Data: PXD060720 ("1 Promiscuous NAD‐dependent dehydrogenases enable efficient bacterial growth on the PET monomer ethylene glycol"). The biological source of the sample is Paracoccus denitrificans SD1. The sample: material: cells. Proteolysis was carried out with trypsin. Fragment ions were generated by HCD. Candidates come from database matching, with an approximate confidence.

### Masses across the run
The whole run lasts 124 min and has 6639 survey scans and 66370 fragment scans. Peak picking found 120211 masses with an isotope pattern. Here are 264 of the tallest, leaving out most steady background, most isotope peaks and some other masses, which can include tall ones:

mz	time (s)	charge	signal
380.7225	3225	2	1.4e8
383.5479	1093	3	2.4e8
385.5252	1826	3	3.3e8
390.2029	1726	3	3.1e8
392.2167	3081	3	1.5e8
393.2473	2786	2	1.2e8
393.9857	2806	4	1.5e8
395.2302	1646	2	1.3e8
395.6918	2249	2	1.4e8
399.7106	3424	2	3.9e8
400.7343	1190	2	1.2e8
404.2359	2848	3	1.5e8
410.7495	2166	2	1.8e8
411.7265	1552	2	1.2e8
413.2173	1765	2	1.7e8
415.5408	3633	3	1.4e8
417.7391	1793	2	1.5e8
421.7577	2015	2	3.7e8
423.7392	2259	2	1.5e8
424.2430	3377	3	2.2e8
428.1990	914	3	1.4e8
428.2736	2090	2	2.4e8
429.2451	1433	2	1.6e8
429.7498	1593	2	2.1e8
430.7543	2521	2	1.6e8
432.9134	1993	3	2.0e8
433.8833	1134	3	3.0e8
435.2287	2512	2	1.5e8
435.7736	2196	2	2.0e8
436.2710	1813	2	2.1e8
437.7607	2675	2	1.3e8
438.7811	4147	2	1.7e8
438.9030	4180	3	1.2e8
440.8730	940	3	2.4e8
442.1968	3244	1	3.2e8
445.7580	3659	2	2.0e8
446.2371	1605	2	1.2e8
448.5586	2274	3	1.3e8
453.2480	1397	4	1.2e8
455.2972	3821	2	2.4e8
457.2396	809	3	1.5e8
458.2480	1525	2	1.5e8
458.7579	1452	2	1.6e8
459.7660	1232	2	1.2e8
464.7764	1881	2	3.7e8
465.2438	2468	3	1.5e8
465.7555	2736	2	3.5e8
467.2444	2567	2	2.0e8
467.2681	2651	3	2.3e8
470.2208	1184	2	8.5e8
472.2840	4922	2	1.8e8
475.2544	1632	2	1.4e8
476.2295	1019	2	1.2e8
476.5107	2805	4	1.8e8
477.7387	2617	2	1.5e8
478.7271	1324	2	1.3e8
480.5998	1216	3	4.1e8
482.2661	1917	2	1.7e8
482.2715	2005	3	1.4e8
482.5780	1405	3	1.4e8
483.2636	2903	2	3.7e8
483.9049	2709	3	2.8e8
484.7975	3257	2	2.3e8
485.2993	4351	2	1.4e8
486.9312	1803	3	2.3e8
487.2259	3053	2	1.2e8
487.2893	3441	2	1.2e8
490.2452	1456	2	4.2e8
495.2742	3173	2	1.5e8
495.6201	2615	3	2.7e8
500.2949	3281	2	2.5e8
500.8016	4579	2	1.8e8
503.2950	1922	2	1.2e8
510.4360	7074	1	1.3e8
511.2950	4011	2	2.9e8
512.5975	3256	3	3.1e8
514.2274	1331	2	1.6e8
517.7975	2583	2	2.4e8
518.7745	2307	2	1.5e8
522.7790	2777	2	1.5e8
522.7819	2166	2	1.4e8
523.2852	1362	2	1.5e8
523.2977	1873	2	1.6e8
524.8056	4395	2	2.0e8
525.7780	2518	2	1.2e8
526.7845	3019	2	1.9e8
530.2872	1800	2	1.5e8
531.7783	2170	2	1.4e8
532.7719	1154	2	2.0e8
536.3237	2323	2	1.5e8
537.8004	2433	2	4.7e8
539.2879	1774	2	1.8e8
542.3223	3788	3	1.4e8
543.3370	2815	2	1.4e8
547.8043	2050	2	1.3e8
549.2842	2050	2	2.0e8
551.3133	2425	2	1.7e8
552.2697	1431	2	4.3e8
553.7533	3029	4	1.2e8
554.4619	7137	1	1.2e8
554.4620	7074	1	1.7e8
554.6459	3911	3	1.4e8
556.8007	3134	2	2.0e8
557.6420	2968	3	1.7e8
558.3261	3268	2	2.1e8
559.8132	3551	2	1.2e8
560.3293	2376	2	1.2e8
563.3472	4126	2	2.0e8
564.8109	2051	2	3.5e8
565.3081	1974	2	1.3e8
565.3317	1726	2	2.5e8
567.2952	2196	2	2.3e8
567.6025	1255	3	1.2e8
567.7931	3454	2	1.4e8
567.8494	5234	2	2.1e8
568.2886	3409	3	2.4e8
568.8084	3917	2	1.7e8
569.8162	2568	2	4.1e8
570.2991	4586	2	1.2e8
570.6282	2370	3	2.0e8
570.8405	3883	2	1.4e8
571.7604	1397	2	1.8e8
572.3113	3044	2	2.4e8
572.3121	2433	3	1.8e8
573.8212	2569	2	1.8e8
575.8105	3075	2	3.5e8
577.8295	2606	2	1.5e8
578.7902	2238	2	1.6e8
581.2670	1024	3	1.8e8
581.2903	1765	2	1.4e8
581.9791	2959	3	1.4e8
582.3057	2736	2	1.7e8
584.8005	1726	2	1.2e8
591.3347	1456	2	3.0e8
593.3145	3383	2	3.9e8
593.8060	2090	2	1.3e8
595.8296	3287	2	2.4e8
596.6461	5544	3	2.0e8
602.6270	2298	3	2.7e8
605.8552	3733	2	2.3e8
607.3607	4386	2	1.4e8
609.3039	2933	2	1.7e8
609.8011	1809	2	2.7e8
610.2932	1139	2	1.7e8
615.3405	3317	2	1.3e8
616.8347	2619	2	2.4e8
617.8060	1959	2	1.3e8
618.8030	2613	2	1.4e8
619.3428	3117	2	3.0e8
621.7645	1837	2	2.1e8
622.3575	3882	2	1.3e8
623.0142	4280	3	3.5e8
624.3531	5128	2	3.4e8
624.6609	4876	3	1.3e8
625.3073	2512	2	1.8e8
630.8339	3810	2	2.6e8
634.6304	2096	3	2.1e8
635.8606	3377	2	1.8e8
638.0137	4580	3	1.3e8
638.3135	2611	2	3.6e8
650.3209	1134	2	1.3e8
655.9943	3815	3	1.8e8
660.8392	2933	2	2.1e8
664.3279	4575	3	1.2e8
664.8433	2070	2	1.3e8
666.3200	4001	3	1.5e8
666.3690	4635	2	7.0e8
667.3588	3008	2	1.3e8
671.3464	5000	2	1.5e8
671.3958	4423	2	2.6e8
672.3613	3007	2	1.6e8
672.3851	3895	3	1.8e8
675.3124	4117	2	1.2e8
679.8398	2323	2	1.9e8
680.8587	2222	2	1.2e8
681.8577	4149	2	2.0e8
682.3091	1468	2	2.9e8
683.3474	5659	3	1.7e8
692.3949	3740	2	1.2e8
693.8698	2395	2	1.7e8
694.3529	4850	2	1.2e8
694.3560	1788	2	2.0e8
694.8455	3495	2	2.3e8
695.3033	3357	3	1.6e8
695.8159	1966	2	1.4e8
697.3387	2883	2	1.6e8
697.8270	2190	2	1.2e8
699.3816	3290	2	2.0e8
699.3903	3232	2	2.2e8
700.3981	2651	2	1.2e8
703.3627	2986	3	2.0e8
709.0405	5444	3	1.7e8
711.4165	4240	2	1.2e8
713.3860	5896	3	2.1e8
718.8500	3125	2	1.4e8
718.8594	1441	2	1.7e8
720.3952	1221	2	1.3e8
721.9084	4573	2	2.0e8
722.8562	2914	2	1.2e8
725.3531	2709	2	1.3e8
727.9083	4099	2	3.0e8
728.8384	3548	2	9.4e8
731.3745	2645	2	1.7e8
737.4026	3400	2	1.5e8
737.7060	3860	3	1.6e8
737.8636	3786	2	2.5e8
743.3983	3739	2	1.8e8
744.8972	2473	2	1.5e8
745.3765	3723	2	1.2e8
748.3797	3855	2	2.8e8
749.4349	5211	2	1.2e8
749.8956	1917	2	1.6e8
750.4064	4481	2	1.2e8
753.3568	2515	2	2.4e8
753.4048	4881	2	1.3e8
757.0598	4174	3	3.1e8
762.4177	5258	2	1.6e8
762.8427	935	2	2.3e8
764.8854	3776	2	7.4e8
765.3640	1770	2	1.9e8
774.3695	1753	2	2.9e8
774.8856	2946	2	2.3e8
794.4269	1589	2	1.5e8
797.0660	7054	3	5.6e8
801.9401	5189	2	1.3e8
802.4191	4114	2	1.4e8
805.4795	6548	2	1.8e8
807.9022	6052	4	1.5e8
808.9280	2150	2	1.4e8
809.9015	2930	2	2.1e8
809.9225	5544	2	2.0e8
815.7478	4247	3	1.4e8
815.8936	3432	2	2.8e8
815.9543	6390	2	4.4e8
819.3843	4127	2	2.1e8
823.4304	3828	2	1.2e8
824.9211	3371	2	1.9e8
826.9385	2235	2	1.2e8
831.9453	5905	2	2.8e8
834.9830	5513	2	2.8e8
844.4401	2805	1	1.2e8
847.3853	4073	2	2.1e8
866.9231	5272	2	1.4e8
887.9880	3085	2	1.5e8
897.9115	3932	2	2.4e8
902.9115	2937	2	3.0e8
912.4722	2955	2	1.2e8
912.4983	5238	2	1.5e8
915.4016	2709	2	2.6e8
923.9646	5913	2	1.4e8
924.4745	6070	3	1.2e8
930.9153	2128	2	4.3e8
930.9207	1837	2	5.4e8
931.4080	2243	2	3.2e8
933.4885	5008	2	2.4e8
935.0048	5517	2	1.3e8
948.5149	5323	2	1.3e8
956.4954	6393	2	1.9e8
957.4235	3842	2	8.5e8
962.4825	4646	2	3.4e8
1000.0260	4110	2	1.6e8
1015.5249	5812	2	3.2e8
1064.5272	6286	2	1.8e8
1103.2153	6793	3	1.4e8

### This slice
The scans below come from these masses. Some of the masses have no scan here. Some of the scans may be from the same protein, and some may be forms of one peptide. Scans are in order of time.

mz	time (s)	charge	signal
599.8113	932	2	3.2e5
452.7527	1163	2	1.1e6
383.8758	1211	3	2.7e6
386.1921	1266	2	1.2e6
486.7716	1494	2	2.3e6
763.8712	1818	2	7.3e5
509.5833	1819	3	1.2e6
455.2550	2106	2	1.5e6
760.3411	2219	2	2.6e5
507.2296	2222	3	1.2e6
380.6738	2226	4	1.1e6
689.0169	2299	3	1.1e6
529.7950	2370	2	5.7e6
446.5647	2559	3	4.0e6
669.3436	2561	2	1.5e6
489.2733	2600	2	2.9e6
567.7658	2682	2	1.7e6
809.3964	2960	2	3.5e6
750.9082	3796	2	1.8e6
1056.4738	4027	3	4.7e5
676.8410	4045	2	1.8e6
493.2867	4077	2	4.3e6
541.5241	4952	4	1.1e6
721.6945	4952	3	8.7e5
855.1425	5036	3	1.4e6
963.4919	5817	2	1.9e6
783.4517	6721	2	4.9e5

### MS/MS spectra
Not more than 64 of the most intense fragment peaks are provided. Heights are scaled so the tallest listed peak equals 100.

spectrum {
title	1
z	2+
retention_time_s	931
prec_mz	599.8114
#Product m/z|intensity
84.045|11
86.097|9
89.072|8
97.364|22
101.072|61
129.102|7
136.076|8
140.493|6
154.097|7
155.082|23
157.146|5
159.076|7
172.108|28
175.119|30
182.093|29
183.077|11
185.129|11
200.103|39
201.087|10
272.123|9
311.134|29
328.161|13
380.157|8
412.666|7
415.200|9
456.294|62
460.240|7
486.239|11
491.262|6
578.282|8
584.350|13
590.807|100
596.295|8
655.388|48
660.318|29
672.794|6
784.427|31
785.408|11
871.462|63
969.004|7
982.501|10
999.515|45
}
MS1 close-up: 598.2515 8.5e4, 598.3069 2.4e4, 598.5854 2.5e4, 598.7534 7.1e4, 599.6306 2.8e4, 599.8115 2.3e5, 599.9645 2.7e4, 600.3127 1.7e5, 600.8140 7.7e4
Possible peptides:
1. QAQSEAQPALR, confident
Source protein: DNA translocase FtsK (Pden_2673, A1B5G6)
Fragment assignments:
* 175.119 = y1 +R
* 456.294 = y4 +PAL
* 584.350 = y5 +Q
* 655.388 = y6 +A
* 784.427 = y7 +E
* 871.462 = y8 +S
* 999.515 = y9 +Q
* 200.103 = b2 +QA
* 328.161 = b3 +Q
* 415.200 = b4 +S
* 982.501 = y9-NH3
* 491.262 = y9-H2O++
* 182.093 = b2-H2O
* 183.077 = b2-NH3
* 311.134 = b3-NH3
* 101.072 = a1
* 172.108 = a2
* 590.807 = parent-H2O++
* 185.129 = internal AL
* 201.087 = internal EA
* 84.045 = immonium E-H2O
* 86.097 = immonium L/I

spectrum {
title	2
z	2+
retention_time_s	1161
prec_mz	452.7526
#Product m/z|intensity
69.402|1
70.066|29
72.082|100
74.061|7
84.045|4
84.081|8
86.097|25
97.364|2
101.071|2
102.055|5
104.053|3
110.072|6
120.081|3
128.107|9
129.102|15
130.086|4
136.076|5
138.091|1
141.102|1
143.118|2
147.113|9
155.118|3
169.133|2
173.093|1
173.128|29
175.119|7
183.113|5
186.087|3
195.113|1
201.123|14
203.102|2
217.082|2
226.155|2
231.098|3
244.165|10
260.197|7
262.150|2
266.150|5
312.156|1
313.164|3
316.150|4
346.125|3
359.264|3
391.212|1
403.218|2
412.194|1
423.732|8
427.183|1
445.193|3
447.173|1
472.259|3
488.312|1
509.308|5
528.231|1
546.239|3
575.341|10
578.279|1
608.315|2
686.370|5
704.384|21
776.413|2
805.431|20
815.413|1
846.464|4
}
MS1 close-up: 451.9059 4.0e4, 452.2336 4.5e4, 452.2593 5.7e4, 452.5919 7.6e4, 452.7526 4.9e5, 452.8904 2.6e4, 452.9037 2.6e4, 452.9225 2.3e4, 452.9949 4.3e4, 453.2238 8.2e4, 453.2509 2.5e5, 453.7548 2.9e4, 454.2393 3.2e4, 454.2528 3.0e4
Possible peptides:
1. VTESEVIK, confident
Source protein: prephenate dehydrogenase (Pden_1408, A1B1W5)
Fragment assignments:
* 147.113 = y1 +K
* 260.197 = y2 +I
* 359.264 = y3 +V
* 488.312 = y4 +E
* 575.341 = y5 +S
* 704.384 = y6 +E
* 805.431 = y7 +T
* 403.218 = y7++
* 201.123 = b2 +VT
* 546.239 = b5 +ESE
* 129.102 = y1-H2O
* 130.086 = y1-NH3
* 686.370 = y6-H2O
* 183.113 = b2-H2O
* 312.156 = b3-H2O
* 528.231 = b5-H2O
* 173.128 = a2
* 203.102 = internal TE-CO
* 217.082 = internal ES
* 231.098 = internal TE
* 316.150 = internal SEV
* 346.125 = internal ESE
* 445.193 = internal ESEV
* 447.173 = internal TESE
* 72.082 = immonium V
* 74.061 = immonium T
* 84.045 = immonium E-H2O
* 84.081 = immonium K-NH3
* 86.097 = immonium L/I
* 102.055 = immonium E

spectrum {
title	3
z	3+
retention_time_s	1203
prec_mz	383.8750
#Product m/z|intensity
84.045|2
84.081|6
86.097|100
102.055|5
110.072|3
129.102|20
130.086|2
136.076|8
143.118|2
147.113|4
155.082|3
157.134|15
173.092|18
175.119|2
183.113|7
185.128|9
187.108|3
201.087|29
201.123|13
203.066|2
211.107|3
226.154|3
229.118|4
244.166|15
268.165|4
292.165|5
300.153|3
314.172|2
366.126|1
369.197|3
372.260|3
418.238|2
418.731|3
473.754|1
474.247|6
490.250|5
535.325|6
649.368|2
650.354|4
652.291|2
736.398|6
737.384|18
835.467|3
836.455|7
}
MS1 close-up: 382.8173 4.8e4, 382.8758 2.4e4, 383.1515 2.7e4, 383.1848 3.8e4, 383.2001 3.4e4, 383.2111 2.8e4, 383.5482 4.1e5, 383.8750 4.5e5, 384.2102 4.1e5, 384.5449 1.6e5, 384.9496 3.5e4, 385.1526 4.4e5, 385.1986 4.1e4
Possible peptides: unidentified
Several fragments fit a peptide of similar m/z: IAEVSNYKPK, charge 3, m/z 383.55; its peaks: y1 147.113, b2 185.128, y2 244.166, b3 314.172, y3 372.260, y4 535.325, y5 649.368, y6 736.398, y7 835.467

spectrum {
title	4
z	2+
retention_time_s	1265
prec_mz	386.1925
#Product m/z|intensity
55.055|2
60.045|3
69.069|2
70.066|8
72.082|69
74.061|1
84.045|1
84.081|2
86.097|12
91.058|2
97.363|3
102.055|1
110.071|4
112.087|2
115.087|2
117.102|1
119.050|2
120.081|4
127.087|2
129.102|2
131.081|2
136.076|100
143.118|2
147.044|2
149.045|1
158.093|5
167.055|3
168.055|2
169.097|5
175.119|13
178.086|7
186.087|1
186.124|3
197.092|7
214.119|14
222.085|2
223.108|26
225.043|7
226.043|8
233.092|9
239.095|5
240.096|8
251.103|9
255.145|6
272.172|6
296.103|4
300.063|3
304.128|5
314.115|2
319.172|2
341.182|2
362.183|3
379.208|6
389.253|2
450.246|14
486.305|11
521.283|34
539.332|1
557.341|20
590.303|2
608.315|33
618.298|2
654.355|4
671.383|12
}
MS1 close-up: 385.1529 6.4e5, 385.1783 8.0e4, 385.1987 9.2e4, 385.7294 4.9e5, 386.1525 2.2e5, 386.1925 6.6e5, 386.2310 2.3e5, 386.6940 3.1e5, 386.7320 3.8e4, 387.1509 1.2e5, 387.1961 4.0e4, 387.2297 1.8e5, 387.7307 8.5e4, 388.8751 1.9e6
Possible peptides:
1. YSAAGFR, confident
Source protein: prephenate dehydrogenase (Pden_1408, A1B1W5)
Fragment assignments:
* 175.119 = y1 +R
* 379.208 = y3 +GF
* 450.246 = y4 +A
* 521.283 = y5 +A
* 608.315 = y6 +S
* 251.103 = b2 +YS
* 158.093 = y1-NH3
* 362.183 = y3-NH3
* 590.303 = y6-H2O
* 233.092 = b2-H2O
* 304.128 = b3-H2O
* 223.108 = a2
* 60.045 = immonium S
* 112.087 = immonium R-NH3
* 120.081 = immonium F
* 136.076 = immonium Y

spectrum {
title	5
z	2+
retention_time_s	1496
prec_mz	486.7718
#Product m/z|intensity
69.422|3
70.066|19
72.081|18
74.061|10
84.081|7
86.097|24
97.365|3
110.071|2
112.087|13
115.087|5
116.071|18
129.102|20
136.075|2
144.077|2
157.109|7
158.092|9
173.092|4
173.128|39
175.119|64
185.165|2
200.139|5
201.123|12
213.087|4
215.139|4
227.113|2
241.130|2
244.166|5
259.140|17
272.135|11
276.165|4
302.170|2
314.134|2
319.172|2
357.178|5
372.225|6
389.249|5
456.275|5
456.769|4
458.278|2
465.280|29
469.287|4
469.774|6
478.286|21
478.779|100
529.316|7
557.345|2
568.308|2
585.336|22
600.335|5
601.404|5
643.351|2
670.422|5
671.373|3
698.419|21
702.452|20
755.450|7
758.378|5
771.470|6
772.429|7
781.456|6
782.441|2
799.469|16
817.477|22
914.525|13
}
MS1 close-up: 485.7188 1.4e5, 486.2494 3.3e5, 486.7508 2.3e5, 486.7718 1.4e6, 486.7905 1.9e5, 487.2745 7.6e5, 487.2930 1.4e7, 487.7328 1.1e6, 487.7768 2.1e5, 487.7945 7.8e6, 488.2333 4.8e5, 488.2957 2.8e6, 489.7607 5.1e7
Possible peptides:
1. SLTAGEVAKP, confident
Source protein: prephenate dehydrogenase (Pden_1408, A1B1W5)
Fragment assignments:
* 116.071 = y1 +P
* 244.166 = y2 +K
* 600.335 = y6
* 671.373 = y7 +A
* 201.123 = b2 +SL
* 302.170 = b3 +T
* 173.128 = a2
* 357.178 = internal AGEV
* 70.066 = immonium P
* 72.081 = immonium V
* 74.061 = immonium T
* 84.081 = immonium K-NH3
* 86.097 = immonium L/I
Probably co-isolated: RDTLVLTR, charge 2, m/z 487.29; its peaks: y1 175.119, b2 272.135, y2 276.165, y3 389.249, b5 585.336, y5 601.404, b6 698.419, y6 702.452, b7 799.469, y7 817.477

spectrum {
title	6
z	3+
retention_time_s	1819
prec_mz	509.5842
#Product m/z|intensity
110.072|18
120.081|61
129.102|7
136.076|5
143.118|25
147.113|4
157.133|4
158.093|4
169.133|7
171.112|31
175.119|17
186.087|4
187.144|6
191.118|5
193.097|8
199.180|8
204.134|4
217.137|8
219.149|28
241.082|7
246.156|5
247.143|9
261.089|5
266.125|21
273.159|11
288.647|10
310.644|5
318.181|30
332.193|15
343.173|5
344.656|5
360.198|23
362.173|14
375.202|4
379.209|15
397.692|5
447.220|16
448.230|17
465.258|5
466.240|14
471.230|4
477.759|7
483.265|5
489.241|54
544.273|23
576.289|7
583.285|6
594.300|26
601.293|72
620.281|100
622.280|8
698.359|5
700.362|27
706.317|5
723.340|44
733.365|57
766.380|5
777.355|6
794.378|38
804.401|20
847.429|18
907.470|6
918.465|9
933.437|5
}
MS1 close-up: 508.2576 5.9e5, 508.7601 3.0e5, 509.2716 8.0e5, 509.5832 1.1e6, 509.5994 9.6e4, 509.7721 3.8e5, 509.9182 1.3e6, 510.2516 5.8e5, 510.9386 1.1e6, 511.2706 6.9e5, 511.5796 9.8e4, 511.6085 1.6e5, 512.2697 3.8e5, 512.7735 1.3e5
Possible peptides:
1. HQLSQEALMENAR, confident
Source protein: DNA translocase FtsK (Pden_2673, A1B5G6)
Fragment assignments:
* 175.119 = y1 +R
* 246.156 = y2 +A
* 360.198 = y3 +N
* 489.241 = y4 +E
* 620.281 = y5 +M
* 310.644 = y5++
* 733.365 = y6 +L
* 804.401 = y7 +A
* 933.437 = y8 +E
* 266.125 = b2 +HQ
* 379.209 = b3 +L
* 466.240 = b4 +S
* 594.300 = b5 +Q
* 723.340 = b6 +E
* 362.173 = b6++
* 794.378 = b7 +A
* 397.692 = b7++
* 907.470 = b8 +L
* 158.093 = y1-NH3
* 343.173 = y3-NH3
* 471.230 = y4-H2O
* 448.230 = b4-H2O
* 576.289 = b5-H2O
* 288.647 = b5-H2O++
* 706.317 = b6-NH3
* 777.355 = b7-NH3
* 766.380 = a7
* 186.087 = internal NA
* 261.089 = internal ME
* 110.072 = immonium H

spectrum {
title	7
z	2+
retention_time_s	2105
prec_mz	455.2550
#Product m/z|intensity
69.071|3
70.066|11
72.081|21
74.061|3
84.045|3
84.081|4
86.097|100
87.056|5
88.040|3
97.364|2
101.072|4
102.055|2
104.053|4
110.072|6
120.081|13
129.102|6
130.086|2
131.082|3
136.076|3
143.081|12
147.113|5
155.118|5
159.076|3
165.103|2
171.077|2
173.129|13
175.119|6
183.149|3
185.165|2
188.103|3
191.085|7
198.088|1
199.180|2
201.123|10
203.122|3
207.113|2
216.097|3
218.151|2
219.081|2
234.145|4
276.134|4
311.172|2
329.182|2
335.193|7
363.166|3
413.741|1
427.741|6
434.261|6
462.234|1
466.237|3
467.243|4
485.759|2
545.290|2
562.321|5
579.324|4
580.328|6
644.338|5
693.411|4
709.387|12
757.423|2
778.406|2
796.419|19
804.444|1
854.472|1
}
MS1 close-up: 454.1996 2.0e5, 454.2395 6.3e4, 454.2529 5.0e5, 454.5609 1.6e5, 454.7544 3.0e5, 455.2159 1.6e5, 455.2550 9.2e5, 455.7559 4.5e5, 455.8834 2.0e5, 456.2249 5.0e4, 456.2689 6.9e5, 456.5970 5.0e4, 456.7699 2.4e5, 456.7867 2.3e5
Possible peptides:
1. ISFQVTSK, confident
Source protein: DNA translocase FtsK (Pden_2673, A1B5G6)
Fragment assignments:
* 147.113 = y1 +K
* 234.145 = y2 +S
* 335.193 = y3 +T
* 434.261 = y4 +V
* 562.321 = y5 +Q
* 709.387 = y6 +F
* 796.419 = y7 +S
* 201.123 = b2 +IS
* 129.102 = y1-H2O
* 130.086 = y1-NH3
* 545.290 = y5-NH3
* 778.406 = y7-H2O
* 173.129 = a2
* 276.134 = internal FQ
* 311.172 = internal QVT-H2O
* 329.182 = internal QVT
* 363.166 = internal SFQ
* 462.234 = internal SFQV
* 72.081 = immonium V
* 74.061 = immonium T
* 84.045 = immonium Q-NH3
* 84.081 = immonium K-NH3
* 86.097 = immonium L/I
* 101.072 = immonium Q
* 120.081 = immonium F

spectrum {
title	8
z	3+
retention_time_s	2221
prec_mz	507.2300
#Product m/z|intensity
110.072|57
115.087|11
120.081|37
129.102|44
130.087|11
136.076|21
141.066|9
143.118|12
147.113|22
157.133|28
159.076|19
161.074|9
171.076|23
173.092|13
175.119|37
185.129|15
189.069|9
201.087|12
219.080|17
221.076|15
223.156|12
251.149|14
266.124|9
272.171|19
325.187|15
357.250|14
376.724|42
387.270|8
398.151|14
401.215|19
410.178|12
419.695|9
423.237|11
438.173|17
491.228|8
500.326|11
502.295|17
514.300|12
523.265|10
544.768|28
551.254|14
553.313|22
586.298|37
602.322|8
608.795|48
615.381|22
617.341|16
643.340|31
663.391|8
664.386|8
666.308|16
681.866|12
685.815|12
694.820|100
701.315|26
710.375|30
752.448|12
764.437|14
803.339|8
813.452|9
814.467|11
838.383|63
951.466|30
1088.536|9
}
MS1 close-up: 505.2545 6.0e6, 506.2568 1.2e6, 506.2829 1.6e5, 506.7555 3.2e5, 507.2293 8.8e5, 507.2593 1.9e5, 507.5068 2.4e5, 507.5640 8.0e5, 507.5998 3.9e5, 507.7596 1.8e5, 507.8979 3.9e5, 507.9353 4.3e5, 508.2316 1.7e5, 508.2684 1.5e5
Possible peptides:
1. MGDGAHLHDYFTR, confident
Source protein: prephenate dehydrogenase (Pden_1408, A1B1W5)
Fragment assignments:
* 175.119 = y1 +R
* 423.237 = y3 +FT
* 586.298 = y4 +Y
* 838.383 = y6 +HD
* 419.695 = y6++
* 951.466 = y7 +L
* 1088.536 = y8 +H
* 544.768 = y8++
* 608.795 = y10++ +GA
* 666.308 = y11++ +D
* 694.820 = y12++ +G
* 189.069 = b2 +MG
* 410.178 = b8++
* 685.815 = y12-H2O++
* 161.074 = a2
* 223.156 = internal HL-CO
* 251.149 = internal HL
* 266.124 = internal GAH
* 110.072 = immonium H
* 120.081 = immonium F
* 136.076 = immonium Y

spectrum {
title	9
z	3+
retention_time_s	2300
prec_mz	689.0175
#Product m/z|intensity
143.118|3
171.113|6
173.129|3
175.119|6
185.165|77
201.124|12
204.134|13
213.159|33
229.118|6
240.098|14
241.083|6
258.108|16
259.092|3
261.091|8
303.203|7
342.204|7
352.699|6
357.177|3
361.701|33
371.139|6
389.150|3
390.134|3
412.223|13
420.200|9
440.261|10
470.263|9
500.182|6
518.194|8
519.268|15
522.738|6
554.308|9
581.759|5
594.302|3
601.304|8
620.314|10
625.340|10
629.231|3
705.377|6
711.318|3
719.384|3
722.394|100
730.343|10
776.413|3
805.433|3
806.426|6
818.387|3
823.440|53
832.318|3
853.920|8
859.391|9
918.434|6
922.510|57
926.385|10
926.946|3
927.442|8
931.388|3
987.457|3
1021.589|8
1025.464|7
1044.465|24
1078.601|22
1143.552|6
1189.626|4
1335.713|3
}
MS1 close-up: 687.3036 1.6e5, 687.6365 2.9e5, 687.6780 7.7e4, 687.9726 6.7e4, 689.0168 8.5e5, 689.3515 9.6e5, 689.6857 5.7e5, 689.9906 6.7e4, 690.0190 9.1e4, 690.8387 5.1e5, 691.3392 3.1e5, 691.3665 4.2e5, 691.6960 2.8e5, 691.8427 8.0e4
Possible peptides:
1. LVEQMEEQGVVTPANHVGK, confident
Source protein: DNA translocase FtsK (Pden_2673, A1B5G6)
Fragment assignments:
* 204.134 = y2 +GK
* 303.203 = y3 +V
* 440.261 = y4 +H
* 554.308 = y5 +N
* 625.340 = y6 +A
* 722.394 = y7 +P
* 361.701 = y7++
* 823.440 = y8 +T
* 412.223 = y8++
* 922.510 = y9 +V
* 1021.589 = y10 +V
* 1078.601 = y11 +G
* 1335.713 = y13 +EQ
* 926.946 = y17++
* 213.159 = b2 +LV
* 342.204 = b3 +E
* 470.263 = b4 +Q
* 601.304 = b5 +M
* 730.343 = b6 +E
* 859.391 = b7 +E
* 987.457 = b8 +Q
* 1044.465 = b9 +G
* 1143.552 = b10 +V
* 705.377 = y7-NH3
* 805.433 = y8-H2O
* 806.426 = y8-NH3
* 1189.626 = y12-NH3
* 853.920 = y16-NH3++
* 918.434 = y17-NH3++
* 185.165 = a2
* 173.129 = internal VT-CO
* 201.124 = internal VT
* 229.118 = internal VE
* 240.098 = internal EQ-H2O
* 241.083 = internal EE-H2O
* 258.108 = internal EQ
* 259.092 = internal EE
* 261.091 = internal ME
* 357.177 = internal VEQ
* 371.139 = internal EQM-H2O
* 389.150 = internal EQM
* 390.134 = internal MEE
* 420.200 = internal PANH
* 518.194 = internal EQME
* 519.268 = internal PANHV

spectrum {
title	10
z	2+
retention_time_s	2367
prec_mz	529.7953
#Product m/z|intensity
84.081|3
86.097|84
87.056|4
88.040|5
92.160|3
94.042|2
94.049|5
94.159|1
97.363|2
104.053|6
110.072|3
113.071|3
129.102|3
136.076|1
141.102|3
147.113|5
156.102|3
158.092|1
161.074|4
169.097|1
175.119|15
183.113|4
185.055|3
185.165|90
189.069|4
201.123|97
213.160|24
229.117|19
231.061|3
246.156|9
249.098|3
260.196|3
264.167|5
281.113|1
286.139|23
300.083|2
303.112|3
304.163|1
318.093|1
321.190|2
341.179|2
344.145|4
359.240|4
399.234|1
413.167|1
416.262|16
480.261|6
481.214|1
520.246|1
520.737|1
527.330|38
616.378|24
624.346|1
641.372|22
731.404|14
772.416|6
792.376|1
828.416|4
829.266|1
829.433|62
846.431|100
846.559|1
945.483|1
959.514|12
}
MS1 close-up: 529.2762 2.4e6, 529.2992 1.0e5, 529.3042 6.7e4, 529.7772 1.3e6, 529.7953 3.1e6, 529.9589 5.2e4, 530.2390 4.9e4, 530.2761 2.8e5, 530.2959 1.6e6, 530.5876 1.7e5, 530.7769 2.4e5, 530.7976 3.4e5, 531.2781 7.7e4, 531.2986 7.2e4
Possible peptides:
1. VIGLSDDIAR, probable
Source protein: a variant or close relative of DNA translocase FtsK (Pden_2673, A1B5G6)
Fragment assignments:
* 175.119 = y1 +R
* 246.156 = y2 +A
* 359.240 = y3 +I
* 846.431 = y8
* 959.514 = y9 +I
* 480.261 = y9++
* 213.160 = b2 +VI
* 158.092 = y1-NH3
* 828.416 = y8-H2O
* 185.165 = a2
* 183.113 = internal LS-H2O
* 201.123 = internal LS
* 231.061 = internal DD
* 300.083 = internal SDD-H2O
* 318.093 = internal SDD
* 344.145 = internal DDI
* 86.097 = immonium L/I
* 88.040 = immonium D
Probably co-isolated: DIGMNPALAR, charge 2, m/z 529.28; its peaks: b2 229.117, b3 286.139, y5 527.330, y6 641.372, y7 772.416, y8 829.433

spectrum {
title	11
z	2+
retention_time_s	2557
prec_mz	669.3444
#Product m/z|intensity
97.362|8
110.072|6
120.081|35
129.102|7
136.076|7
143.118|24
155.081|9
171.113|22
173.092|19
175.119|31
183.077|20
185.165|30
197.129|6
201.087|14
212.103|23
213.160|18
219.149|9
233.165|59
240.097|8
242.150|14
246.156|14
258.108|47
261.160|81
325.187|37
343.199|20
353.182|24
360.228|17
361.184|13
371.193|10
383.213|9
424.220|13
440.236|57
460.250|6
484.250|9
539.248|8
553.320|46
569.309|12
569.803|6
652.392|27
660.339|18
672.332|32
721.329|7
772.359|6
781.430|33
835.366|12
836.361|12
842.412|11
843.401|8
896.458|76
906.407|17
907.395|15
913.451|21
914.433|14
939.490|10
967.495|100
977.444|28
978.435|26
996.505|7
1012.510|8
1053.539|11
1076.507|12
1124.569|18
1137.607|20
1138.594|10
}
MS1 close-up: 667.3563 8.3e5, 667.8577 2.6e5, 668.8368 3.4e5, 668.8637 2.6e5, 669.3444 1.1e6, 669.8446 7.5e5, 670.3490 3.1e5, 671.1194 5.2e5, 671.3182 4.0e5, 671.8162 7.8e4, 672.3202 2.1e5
Possible peptides:
1. EAGLADEVIGHAR, confident
Source protein: prephenate dehydrogenase (Pden_1408, A1B1W5)
Fragment assignments:
* 175.119 = y1 +R
* 246.156 = y2 +A
* 383.213 = y3 +H
* 440.236 = y4 +G
* 553.320 = y5 +I
* 652.392 = y6 +V
* 781.430 = y7 +E
* 896.458 = y8 +D
* 967.495 = y9 +A
* 484.250 = y9++
* 1137.607 = y11 +GL
* 569.309 = y11++
* 201.087 = b2 +EA
* 258.108 = b3 +G
* 371.193 = b4 +L
* 183.077 = b2-H2O
* 240.097 = b3-H2O
* 353.182 = b4-H2O
* 424.220 = b5-H2O
* 539.248 = b6-H2O
* 173.092 = a2
* 343.199 = a4
* 660.339 = parent-H2O++
* 143.118 = internal GL-CO
* 171.113 = internal GL
* 185.165 = internal VI-CO
* 213.160 = internal VI
* 242.150 = internal AGL
* 110.072 = immonium H

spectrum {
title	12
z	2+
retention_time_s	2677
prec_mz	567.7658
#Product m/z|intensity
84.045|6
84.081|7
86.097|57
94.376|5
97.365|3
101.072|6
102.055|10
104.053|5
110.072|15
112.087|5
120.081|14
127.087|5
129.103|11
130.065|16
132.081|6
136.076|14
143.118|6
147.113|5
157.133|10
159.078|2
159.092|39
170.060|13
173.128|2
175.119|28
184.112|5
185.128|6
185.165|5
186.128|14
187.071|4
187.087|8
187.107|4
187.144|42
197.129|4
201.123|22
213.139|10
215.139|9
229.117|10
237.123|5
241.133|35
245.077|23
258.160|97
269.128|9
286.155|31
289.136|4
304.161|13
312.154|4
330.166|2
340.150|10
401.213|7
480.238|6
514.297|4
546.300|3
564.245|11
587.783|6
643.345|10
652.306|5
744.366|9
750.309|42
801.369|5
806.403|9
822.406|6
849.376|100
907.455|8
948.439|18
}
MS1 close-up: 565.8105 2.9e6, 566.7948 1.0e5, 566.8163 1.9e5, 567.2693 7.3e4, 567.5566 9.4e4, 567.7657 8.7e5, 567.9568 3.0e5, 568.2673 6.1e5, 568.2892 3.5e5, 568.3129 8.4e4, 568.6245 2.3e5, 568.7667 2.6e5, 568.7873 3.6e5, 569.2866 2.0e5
Possible peptides:
1. WVVGEMEER, confident
Source protein: DNA translocase FtsK (Pden_2673, A1B5G6)
Fragment assignments:
* 175.119 = y1 +R
* 304.161 = y2 +E
* 564.245 = y4 +ME
* 750.309 = y6 +GE
* 849.376 = y7 +V
* 948.439 = y8 +V
* 286.155 = b2 +WV
* 258.160 = a2
* 159.078 = internal GE-CO
* 187.071 = internal GE
* 84.045 = immonium E-H2O
* 102.055 = immonium E
* 104.053 = immonium M
* 112.087 = immonium R-NH3
* 159.092 = immonium W

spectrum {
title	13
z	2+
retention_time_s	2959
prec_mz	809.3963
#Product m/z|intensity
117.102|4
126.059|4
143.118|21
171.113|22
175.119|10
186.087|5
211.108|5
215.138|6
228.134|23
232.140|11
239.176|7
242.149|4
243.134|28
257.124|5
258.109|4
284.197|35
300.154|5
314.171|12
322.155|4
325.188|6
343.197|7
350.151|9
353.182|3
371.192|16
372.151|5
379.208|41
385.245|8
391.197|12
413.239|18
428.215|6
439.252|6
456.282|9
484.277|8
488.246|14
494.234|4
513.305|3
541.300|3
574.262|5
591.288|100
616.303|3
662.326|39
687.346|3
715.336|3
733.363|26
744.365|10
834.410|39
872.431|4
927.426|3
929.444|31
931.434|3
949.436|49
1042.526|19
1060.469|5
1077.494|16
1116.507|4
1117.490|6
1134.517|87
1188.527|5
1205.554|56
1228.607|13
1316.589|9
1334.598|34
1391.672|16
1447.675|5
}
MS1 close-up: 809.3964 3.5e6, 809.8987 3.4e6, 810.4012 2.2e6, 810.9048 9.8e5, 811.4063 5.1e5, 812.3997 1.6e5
Possible peptides:
1. GIIEAGQDTAAPDFGR, confident
Source protein: prephenate dehydrogenase (Pden_1408, A1B1W5)
Fragment assignments:
* 175.119 = y1 +R
* 232.140 = y2 +G
* 379.208 = y3 +F
* 494.234 = y4 +D
* 591.288 = y5 +P
* 662.326 = y6 +A
* 733.363 = y7 +A
* 834.410 = y8 +T
* 949.436 = y9 +D
* 1077.494 = y10 +Q
* 1134.517 = y11 +G
* 1205.554 = y12 +A
* 1334.598 = y13 +E
* 1447.675 = y14 +I
* 171.113 = b2 +GI
* 284.197 = b3 +I
* 413.239 = b4 +E
* 484.277 = b5 +A
* 541.300 = b6 +G
* 574.262 = y5-NH3
* 931.434 = y9-H2O
* 1060.469 = y10-NH3
* 1116.507 = y11-H2O
* 1117.490 = y11-NH3
* 1188.527 = y12-NH3
* 1316.589 = y13-H2O
* 715.336 = y14-H2O++
* 143.118 = a2
* 385.245 = a4
* 456.282 = a5
* 513.305 = a6
* 186.087 = internal GQ
* 215.138 = internal IE-CO
* 243.134 = internal IE
* 257.124 = internal AGQ
* 258.109 = internal EAG
* 314.171 = internal IEA
* 371.192 = internal IEAG
* 372.151 = internal AGQD
Probably co-isolated: VQYWLGQGAQPTDR, charge 2, m/z 809.90; its peaks: b2 228.134, b3 391.197, y4 488.246, y5 616.303, y6 687.346, y7 744.365, y9 929.444, y10 1042.526, b11 1228.607, y12 1391.672

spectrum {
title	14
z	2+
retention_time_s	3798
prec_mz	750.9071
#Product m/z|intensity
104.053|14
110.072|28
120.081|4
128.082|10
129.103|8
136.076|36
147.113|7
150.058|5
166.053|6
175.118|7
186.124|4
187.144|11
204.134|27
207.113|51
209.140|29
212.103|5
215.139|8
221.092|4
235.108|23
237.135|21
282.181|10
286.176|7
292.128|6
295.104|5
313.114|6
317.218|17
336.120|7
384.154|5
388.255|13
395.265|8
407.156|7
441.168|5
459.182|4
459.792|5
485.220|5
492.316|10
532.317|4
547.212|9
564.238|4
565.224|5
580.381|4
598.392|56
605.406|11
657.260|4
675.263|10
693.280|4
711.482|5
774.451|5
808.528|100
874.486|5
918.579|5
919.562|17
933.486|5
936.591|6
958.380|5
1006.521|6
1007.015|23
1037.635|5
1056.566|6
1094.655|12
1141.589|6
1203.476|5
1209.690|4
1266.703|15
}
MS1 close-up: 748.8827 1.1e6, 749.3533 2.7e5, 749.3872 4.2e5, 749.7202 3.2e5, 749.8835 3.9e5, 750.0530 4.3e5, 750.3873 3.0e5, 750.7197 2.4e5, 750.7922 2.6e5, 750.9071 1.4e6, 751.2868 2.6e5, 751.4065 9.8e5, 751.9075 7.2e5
Possible peptides:
1. AYGDGTQPLPLALGK, confident
Source protein: DNA translocase FtsK (Pden_2673, A1B5G6)
Fragment assignments:
* 147.113 = y1 +K
* 204.134 = y2 +G
* 317.218 = y3 +L
* 388.255 = y4 +A
* 598.392 = y6 +PL
* 711.482 = y7 +L
* 808.528 = y8 +P
* 936.591 = y9 +Q
* 1037.635 = y10 +T
* 1094.655 = y11 +G
* 1209.690 = y12 +D
* 1266.703 = y13 +G
* 235.108 = b2 +AY
* 292.128 = b3 +G
* 407.156 = b4 +D
* 565.224 = b6 +GT
* 693.280 = b7 +Q
* 129.103 = y1-H2O
* 186.124 = y2-H2O
* 919.562 = y9-NH3
* 547.212 = b6-H2O
* 207.113 = a2
* 221.092 = internal YG
* 282.181 = internal PLA
* 336.120 = internal YGD
* 395.265 = internal LPLA
* 492.316 = internal PLPLA
* 136.076 = immonium Y

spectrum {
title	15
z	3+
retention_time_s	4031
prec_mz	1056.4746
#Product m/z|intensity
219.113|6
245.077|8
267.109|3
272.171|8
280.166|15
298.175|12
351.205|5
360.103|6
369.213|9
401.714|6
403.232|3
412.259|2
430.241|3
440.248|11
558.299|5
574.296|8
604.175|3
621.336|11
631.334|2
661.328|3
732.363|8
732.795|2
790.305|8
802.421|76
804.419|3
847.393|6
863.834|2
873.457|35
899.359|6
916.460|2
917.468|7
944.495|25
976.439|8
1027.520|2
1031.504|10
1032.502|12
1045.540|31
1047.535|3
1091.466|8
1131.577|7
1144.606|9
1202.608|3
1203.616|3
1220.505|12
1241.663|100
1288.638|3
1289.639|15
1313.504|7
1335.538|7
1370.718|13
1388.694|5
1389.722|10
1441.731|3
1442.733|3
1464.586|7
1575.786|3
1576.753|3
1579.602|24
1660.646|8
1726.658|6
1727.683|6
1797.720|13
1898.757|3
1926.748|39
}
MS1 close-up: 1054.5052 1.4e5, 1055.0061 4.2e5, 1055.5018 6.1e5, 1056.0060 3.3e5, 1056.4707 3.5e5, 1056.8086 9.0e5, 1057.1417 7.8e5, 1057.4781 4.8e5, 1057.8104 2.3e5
Possible peptides:
1. HEPPLSADEDEDEDFAEPVTAAPFGAGTPR, confident
Source protein: DNA translocase FtsK (Pden_2673, A1B5G6)
Fragment assignments:
* 272.171 = y2 +PR
* 430.241 = y4 +GT
* 558.299 = y6 +GA
* 802.421 = y8 +PF
* 401.714 = y8++
* 873.457 = y9 +A
* 944.495 = y10 +A
* 1045.540 = y11 +T
* 1144.606 = y12 +V
* 1241.663 = y13 +P
* 621.336 = y13++
* 1370.718 = y14 +E
* 1441.731 = y15 +A
* 267.109 = b2 +HE
* 574.296 = b5 +PPL
* 661.328 = b6 +S
* 732.363 = b7 +A
* 847.393 = b8 +D
* 976.439 = b9 +E
* 1091.466 = b10 +D
* 1220.505 = b11 +E
* 1335.538 = b12 +D
* 1464.586 = b13 +E
* 732.795 = b13++
* 1579.602 = b14 +D
* 790.305 = b14++
* 1726.658 = b15 +F
* 863.834 = b15++
* 1797.720 = b16 +A
* 899.359 = b16++
* 1926.748 = b17 +E
* 1027.520 = y11-H2O
* 1898.757 = a17
* 219.113 = internal FA
* 245.077 = internal DE
* 280.166 = internal PLS-H2O
* 298.175 = internal PLS
* 360.103 = internal DED
* 369.213 = internal PLSA
* 440.248 = internal PVTAA
* 1442.733 = y15 13C

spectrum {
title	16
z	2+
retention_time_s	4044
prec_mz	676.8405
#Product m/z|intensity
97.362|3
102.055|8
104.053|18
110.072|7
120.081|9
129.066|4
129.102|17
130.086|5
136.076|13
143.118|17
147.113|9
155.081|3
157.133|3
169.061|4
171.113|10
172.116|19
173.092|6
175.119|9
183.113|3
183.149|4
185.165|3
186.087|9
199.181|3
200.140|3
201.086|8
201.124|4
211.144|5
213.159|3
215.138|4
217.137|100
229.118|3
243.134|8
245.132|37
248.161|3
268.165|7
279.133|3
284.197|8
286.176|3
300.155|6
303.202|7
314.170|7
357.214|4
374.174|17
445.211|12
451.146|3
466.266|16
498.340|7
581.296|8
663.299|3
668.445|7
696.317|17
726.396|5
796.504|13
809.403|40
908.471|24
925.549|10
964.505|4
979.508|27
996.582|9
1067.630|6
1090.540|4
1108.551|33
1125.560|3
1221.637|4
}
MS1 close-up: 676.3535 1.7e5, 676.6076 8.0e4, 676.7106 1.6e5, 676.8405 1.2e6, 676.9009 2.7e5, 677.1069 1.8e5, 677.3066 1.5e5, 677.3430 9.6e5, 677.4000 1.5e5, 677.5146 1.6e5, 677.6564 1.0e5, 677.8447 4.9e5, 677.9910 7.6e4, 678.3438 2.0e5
Possible peptides:
1. MLEAVLDDYGVK, confident
Source protein: DNA translocase FtsK (Pden_2673, A1B5G6)
Fragment assignments:
* 147.113 = y1 +K
* 303.202 = y3 +GV
* 466.266 = y4 +Y
* 581.296 = y5 +D
* 696.317 = y6 +D
* 809.403 = y7 +L
* 908.471 = y8 +V
* 979.508 = y9 +A
* 1108.551 = y10 +E
* 1221.637 = y11 +L
* 245.132 = b2 +ML
* 374.174 = b3 +E
* 445.211 = b4 +A
* 129.102 = y1-H2O
* 130.086 = y1-NH3
* 286.176 = y3-NH3
* 1090.540 = y10-H2O
* 217.137 = a2
* 143.118 = internal AV-CO
* 171.113 = internal AV
* 173.092 = internal EA-CO
* 185.165 = internal VL-CO
* 201.086 = internal EA
* 201.124 = internal LD-CO
* 213.159 = internal VL
* 215.138 = internal LE-CO
* 229.118 = internal LD
* 243.134 = internal LE
* 284.197 = internal AVL
* 300.155 = internal EAV
* 314.170 = internal LEA
* 451.146 = internal DDYG
* 102.055 = immonium E
* 104.053 = immonium M
* 136.076 = immonium Y

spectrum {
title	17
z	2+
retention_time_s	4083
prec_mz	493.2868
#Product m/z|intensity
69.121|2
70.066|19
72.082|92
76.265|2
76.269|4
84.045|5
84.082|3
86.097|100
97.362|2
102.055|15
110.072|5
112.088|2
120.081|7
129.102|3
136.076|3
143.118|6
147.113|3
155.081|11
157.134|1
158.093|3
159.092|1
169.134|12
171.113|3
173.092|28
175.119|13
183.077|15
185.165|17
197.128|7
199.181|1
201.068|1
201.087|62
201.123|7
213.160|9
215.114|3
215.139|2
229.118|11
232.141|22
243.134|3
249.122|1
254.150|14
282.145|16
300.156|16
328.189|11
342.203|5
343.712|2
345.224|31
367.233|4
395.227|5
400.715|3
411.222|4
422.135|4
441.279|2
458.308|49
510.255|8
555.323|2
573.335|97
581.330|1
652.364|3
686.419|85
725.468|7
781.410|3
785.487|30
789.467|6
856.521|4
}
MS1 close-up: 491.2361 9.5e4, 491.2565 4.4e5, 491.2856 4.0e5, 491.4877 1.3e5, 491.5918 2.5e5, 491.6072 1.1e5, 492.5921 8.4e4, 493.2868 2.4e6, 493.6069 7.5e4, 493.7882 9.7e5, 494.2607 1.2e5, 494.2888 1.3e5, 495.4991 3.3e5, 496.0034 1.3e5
Possible peptides:
1. EAVLDILGR, confident
Source protein: prephenate dehydrogenase (Pden_1408, A1B1W5)
Fragment assignments:
* 175.119 = y1 +R
* 232.141 = y2 +G
* 345.224 = y3 +L
* 458.308 = y4 +I
* 573.335 = y5 +D
* 686.419 = y6 +L
* 343.712 = y6++
* 785.487 = y7 +V
* 856.521 = y8 +A
* 201.087 = b2 +EA
* 300.156 = b3 +V
* 158.093 = y1-NH3
* 215.114 = y2-NH3
* 441.279 = y4-NH3
* 555.323 = y5-H2O
* 183.077 = b2-H2O
* 282.145 = b3-H2O
* 395.227 = b4-H2O
* 510.255 = b5-H2O
* 102.055 = a1
* 173.092 = a2
* 143.118 = internal AV-CO
* 171.113 = internal AV
* 185.165 = internal VL-CO
* 201.123 = internal LD-CO
* 213.160 = internal VL
* 229.118 = internal LD
* 328.189 = internal VLD
* 342.203 = internal LDI
* 72.082 = immonium V
* 84.045 = immonium E-H2O
* 86.097 = immonium L/I
* 112.088 = immonium R-NH3

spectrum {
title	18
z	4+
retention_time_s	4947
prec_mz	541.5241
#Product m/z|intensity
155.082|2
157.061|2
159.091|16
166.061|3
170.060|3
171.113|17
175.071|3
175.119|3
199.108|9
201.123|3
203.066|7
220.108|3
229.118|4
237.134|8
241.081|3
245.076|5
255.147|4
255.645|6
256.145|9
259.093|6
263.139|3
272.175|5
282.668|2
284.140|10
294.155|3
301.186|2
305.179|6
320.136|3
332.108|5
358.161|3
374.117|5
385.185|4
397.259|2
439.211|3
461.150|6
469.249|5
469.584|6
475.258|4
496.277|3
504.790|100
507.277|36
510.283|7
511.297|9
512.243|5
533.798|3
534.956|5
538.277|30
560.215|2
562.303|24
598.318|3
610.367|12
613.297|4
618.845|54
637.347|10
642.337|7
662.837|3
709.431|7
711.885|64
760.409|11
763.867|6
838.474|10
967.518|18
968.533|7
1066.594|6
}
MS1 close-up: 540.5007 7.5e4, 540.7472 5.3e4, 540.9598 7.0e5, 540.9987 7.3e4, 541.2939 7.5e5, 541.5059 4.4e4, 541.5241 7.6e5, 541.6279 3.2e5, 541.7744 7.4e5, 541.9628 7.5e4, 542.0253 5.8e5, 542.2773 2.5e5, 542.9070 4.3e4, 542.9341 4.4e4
Possible peptides:
1. VHGPFVSDEEVEEVVNHLK, confident
Source protein: DNA translocase FtsK (Pden_2673, A1B5G6)
Fragment assignments:
* 397.259 = y3 +HLK
* 511.297 = y4 +N
* 610.367 = y5 +V
* 709.431 = y6 +V
* 838.474 = y7 +E
* 967.518 = y8 +E
* 1066.594 = y9 +V
* 533.798 = y9++
* 598.318 = y10++ +E
* 662.837 = y11++ +E
* 763.867 = y13++ +SD
* 237.134 = b2 +VH
* 294.155 = b3 +G
* 538.277 = b5 +PF
* 637.347 = b6 +V
* 475.258 = y8-H2O++
* 510.283 = a5
* 332.108 = internal SDE
* 358.161 = internal EEV
* 374.117 = internal DEE
* 439.211 = internal HGPF
* 461.150 = internal SDEE

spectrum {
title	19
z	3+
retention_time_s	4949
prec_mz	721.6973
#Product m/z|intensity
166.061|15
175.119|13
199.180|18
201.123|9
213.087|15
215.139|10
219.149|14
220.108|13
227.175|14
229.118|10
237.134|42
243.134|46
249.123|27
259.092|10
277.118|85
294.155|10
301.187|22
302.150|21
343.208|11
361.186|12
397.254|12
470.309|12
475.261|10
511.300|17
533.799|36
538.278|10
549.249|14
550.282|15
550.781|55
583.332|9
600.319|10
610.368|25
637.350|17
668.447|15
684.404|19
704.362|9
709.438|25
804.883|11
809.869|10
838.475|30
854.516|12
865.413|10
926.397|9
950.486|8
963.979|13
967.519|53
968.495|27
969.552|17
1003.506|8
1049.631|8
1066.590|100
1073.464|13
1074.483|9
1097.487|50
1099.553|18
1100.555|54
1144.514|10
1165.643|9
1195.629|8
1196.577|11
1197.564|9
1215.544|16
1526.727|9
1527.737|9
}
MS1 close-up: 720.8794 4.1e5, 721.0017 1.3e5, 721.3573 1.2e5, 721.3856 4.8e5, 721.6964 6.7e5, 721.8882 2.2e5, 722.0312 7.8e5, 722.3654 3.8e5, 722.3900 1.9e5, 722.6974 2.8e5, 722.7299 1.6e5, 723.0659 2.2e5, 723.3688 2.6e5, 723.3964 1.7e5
Same neutral mass as scan 18, at another charge and at about the same time. The peaks in common include that scan's y3, y4, y5, y6, y7, y8, y9 and y9++.
Possible peptides:
1. VHGPFVSDEEVEEVVNHLK, confident
Source protein: DNA translocase FtsK (Pden_2673, A1B5G6)
Fragment assignments:
* 397.254 = y3 +HLK
* 511.300 = y4 +N
* 610.368 = y5 +V
* 709.438 = y6 +V
* 838.475 = y7 +E
* 967.519 = y8 +E
* 1066.590 = y9 +V
* 533.799 = y9++
* 1195.629 = y10 +E
* 1526.727 = y13 +SDE
* 963.979 = y17++
* 237.134 = b2 +VH
* 294.155 = b3 +G
* 538.278 = b5 +PF
* 637.350 = b6 +V
* 1097.487 = b10
* 549.249 = b10++
* 1196.577 = b11 +V
* 950.486 = y8-NH3
* 475.261 = y8-H2O++
* 804.883 = y14-NH3++
* 201.123 = internal EV-CO
* 229.118 = internal EV
* 259.092 = internal EE
* 302.150 = internal GPF
* 1527.737 = y13 13C

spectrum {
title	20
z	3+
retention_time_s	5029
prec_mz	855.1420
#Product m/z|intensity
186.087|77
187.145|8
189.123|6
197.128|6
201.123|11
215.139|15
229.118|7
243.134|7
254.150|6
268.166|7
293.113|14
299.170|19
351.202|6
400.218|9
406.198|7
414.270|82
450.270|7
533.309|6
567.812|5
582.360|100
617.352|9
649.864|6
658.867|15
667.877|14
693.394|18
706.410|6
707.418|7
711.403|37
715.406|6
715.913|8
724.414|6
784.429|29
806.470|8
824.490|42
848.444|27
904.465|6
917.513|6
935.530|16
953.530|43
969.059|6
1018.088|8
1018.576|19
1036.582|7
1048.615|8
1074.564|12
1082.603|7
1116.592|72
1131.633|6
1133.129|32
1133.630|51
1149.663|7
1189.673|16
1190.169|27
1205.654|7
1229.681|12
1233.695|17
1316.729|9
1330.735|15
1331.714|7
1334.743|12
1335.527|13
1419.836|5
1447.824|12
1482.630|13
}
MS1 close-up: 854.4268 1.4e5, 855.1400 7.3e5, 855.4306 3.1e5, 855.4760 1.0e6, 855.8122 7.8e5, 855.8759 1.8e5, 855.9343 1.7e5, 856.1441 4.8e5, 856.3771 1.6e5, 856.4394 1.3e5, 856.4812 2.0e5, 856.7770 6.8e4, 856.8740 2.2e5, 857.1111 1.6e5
Possible peptides:
1. GQITEVRPGPVVTLYELEPAPGLK, confident
Source protein: DNA translocase FtsK (Pden_2673, A1B5G6)
Fragment assignments:
* 414.270 = y4
* 582.360 = y6 +PA
* 711.403 = y7 +E
* 824.490 = y8 +L
* 953.530 = y9 +E
* 1116.592 = y10 +Y
* 1229.681 = y11 +L
* 1330.735 = y12 +T
* 715.406 = y13++ +V
* 1018.088 = y19++
* 1082.603 = y20++ +E
* 1133.129 = y21++ +T
* 1189.673 = y22++ +I
* 186.087 = b2 +GQ
* 299.170 = b3 +I
* 400.218 = b4 +T
* 784.429 = b7 +EVR
* 567.812 = b11++
* 1233.695 = b12 +V
* 617.352 = b12++
* 1334.743 = b13 +T
* 667.877 = b13++
* 1447.824 = b14 +L
* 724.414 = b14++
* 693.394 = y7-H2O
* 806.470 = y8-H2O
* 1316.729 = b13-H2O
* 658.867 = b13-H2O++
* 1419.836 = a14
* 187.145 = internal IT-CO
* 197.128 = internal PV
* 201.123 = internal VT
* 215.139 = internal IT
* 229.118 = internal EV
* 243.134 = internal EL
* 254.150 = internal GPV
* 268.166 = internal PGL
* 293.113 = internal YE
* 351.202 = internal PGPV
* 406.198 = internal LYE
* 450.270 = internal PGPVV
* 715.913 = y13++ 13C
* 1133.630 = y21++ 13C
* 1190.169 = y22++ 13C

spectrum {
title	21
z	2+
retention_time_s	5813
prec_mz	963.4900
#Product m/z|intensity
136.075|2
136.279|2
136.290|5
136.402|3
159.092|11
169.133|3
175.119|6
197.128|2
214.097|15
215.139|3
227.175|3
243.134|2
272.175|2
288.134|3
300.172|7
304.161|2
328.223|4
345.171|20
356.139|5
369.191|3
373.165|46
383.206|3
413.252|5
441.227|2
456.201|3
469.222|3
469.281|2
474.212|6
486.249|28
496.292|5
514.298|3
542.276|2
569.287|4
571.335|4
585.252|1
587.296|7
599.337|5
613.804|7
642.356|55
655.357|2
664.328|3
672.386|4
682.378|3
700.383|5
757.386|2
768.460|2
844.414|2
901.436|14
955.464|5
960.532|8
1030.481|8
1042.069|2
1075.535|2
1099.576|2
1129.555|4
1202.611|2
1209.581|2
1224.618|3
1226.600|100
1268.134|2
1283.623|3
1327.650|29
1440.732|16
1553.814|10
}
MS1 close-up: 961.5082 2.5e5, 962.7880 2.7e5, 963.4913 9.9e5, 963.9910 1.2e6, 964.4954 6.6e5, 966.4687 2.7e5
Possible peptides:
1. WWLLTPVEGSDPAAVER, confident
Source protein: prephenate dehydrogenase (Pden_1408, A1B1W5)
Fragment assignments:
* 175.119 = y1 +R
* 304.161 = y2 +E
* 642.356 = y6
* 757.386 = y7 +D
* 844.414 = y8 +S
* 901.436 = y9 +G
* 1030.481 = y10 +E
* 1129.555 = y11 +V
* 1226.600 = y12 +P
* 613.804 = y12++
* 1327.650 = y13 +T
* 664.328 = y13++
* 1440.732 = y14 +L
* 1553.814 = y15 +L
* 373.165 = b2 +WW
* 486.249 = b3 +L
* 599.337 = b4 +L
* 700.383 = b5 +T
* 1209.581 = y12-NH3
* 682.378 = b5-H2O
* 345.171 = a2
* 571.335 = a4
* 672.386 = a5
* 169.133 = internal PV-CO
* 197.128 = internal PV
* 215.139 = internal LT
* 227.175 = internal LL
* 272.175 = internal WL-CO
* 300.172 = internal WL
* 328.223 = internal LLT
* 413.252 = internal WLL
* 514.298 = internal WLLT
* 585.252 = internal PVEGSD
* 159.092 = immonium W

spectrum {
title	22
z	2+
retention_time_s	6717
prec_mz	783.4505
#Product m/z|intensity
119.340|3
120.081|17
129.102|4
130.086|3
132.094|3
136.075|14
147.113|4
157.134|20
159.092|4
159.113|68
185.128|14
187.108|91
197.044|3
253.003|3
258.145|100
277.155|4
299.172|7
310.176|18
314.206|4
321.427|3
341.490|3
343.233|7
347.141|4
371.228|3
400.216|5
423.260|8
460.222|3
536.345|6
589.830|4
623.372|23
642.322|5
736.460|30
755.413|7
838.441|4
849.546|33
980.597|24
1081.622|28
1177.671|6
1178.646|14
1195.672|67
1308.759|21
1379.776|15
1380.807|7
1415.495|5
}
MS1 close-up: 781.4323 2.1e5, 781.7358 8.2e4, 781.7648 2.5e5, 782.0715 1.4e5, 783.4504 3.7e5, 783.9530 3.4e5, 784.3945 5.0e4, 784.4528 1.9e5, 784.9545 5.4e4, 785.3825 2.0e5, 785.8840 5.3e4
Possible peptides:
1. SVAINTMILSLLYK, confident
Source protein: DNA translocase FtsK (Pden_2673, A1B5G6)
Fragment assignments:
* 147.113 = y1 +K
* 310.176 = y2 +Y
* 423.260 = y3 +L
* 536.345 = y4 +L
* 623.372 = y5 +S
* 736.460 = y6 +L
* 849.546 = y7 +I
* 980.597 = y8 +M
* 1081.622 = y9 +T
* 1195.672 = y10 +N
* 1308.759 = y11 +I
* 187.108 = b2 +SV
* 258.145 = b3 +A
* 371.228 = b4 +I
* 129.102 = y1-H2O
* 130.086 = y1-NH3
* 1177.671 = y10-H2O
* 1178.646 = y10-NH3
* 589.830 = y10-NH3++
* 159.113 = a2
* 343.233 = a4
* 157.134 = internal AI-CO
* 185.128 = internal AI
* 277.155 = internal LY
* 299.172 = internal AIN
* 314.206 = internal ILS
* 347.141 = internal NTM
* 400.216 = internal AINT
* 460.222 = internal INTM
* 136.075 = immonium Y

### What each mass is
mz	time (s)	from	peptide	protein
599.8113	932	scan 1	QAQSEAQPALR	DNA translocase FtsK (A1B5G6)
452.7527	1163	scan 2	VTESEVIK	prephenate dehydrogenase (A1B1W5)
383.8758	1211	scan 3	unknown	-
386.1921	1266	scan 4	YSAAGFR	prephenate dehydrogenase (A1B1W5)
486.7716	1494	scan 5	SLTAGEVAKP	prephenate dehydrogenase (A1B1W5)
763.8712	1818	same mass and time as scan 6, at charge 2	HQLSQEALMENAR	DNA translocase FtsK (A1B5G6)
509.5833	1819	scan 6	HQLSQEALMENAR	DNA translocase FtsK (A1B5G6)
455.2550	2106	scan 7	ISFQVTSK	DNA translocase FtsK (A1B5G6)
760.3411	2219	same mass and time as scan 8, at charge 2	MGDGAHLHDYFTR	prephenate dehydrogenase (A1B1W5)
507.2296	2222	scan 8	MGDGAHLHDYFTR	prephenate dehydrogenase (A1B1W5)
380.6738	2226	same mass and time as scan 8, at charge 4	MGDGAHLHDYFTR	prephenate dehydrogenase (A1B1W5)
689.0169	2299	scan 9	LVEQMEEQGVVTPANHVGK	DNA translocase FtsK (A1B5G6)
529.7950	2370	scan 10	VIGLSDDIAR	a variant or close relative of DNA translocase FtsK (A1B5G6)
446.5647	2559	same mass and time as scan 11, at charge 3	EAGLADEVIGHAR	prephenate dehydrogenase (A1B1W5)
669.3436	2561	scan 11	EAGLADEVIGHAR	prephenate dehydrogenase (A1B1W5)
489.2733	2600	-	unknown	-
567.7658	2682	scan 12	WVVGEMEER	DNA translocase FtsK (A1B5G6)
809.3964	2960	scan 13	GIIEAGQDTAAPDFGR	prephenate dehydrogenase (A1B1W5)
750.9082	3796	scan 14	AYGDGTQPLPLALGK	DNA translocase FtsK (A1B5G6)
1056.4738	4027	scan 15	HEPPLSADEDEDEDFAEPVTAAPFGAGTPR	DNA translocase FtsK (A1B5G6)
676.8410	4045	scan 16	MLEAVLDDYGVK	DNA translocase FtsK (A1B5G6)
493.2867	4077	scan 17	EAVLDILGR	prephenate dehydrogenase (A1B1W5)
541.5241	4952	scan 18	VHGPFVSDEEVEEVVNHLK	DNA translocase FtsK (A1B5G6)
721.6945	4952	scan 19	VHGPFVSDEEVEEVVNHLK	DNA translocase FtsK (A1B5G6)
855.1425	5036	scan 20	GQITEVRPGPVVTLYELEPAPGLK	DNA translocase FtsK (A1B5G6)
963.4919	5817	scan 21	WWLLTPVEGSDPAAVER	prephenate dehydrogenase (A1B1W5)
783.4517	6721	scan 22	SVAINTMILSLLYK	DNA translocase FtsK (A1B5G6)

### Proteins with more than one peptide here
- Scans 1, 6, 7, 9, 10, 12, 14, 15, 16, 18, 19, 20 and 22: 12 peptides of DNA translocase FtsK (Pden_2673, A1B5G6) or of its close relatives.
- Scans 2, 4, 5, 8, 11, 13, 17 and 21: 8 peptides of prephenate dehydrogenase (Pden_1408, A1B1W5). These scans cover residues 26-38, 145-161, 209-223, 245-253, 267-279 and 286-311 of its 311 residues.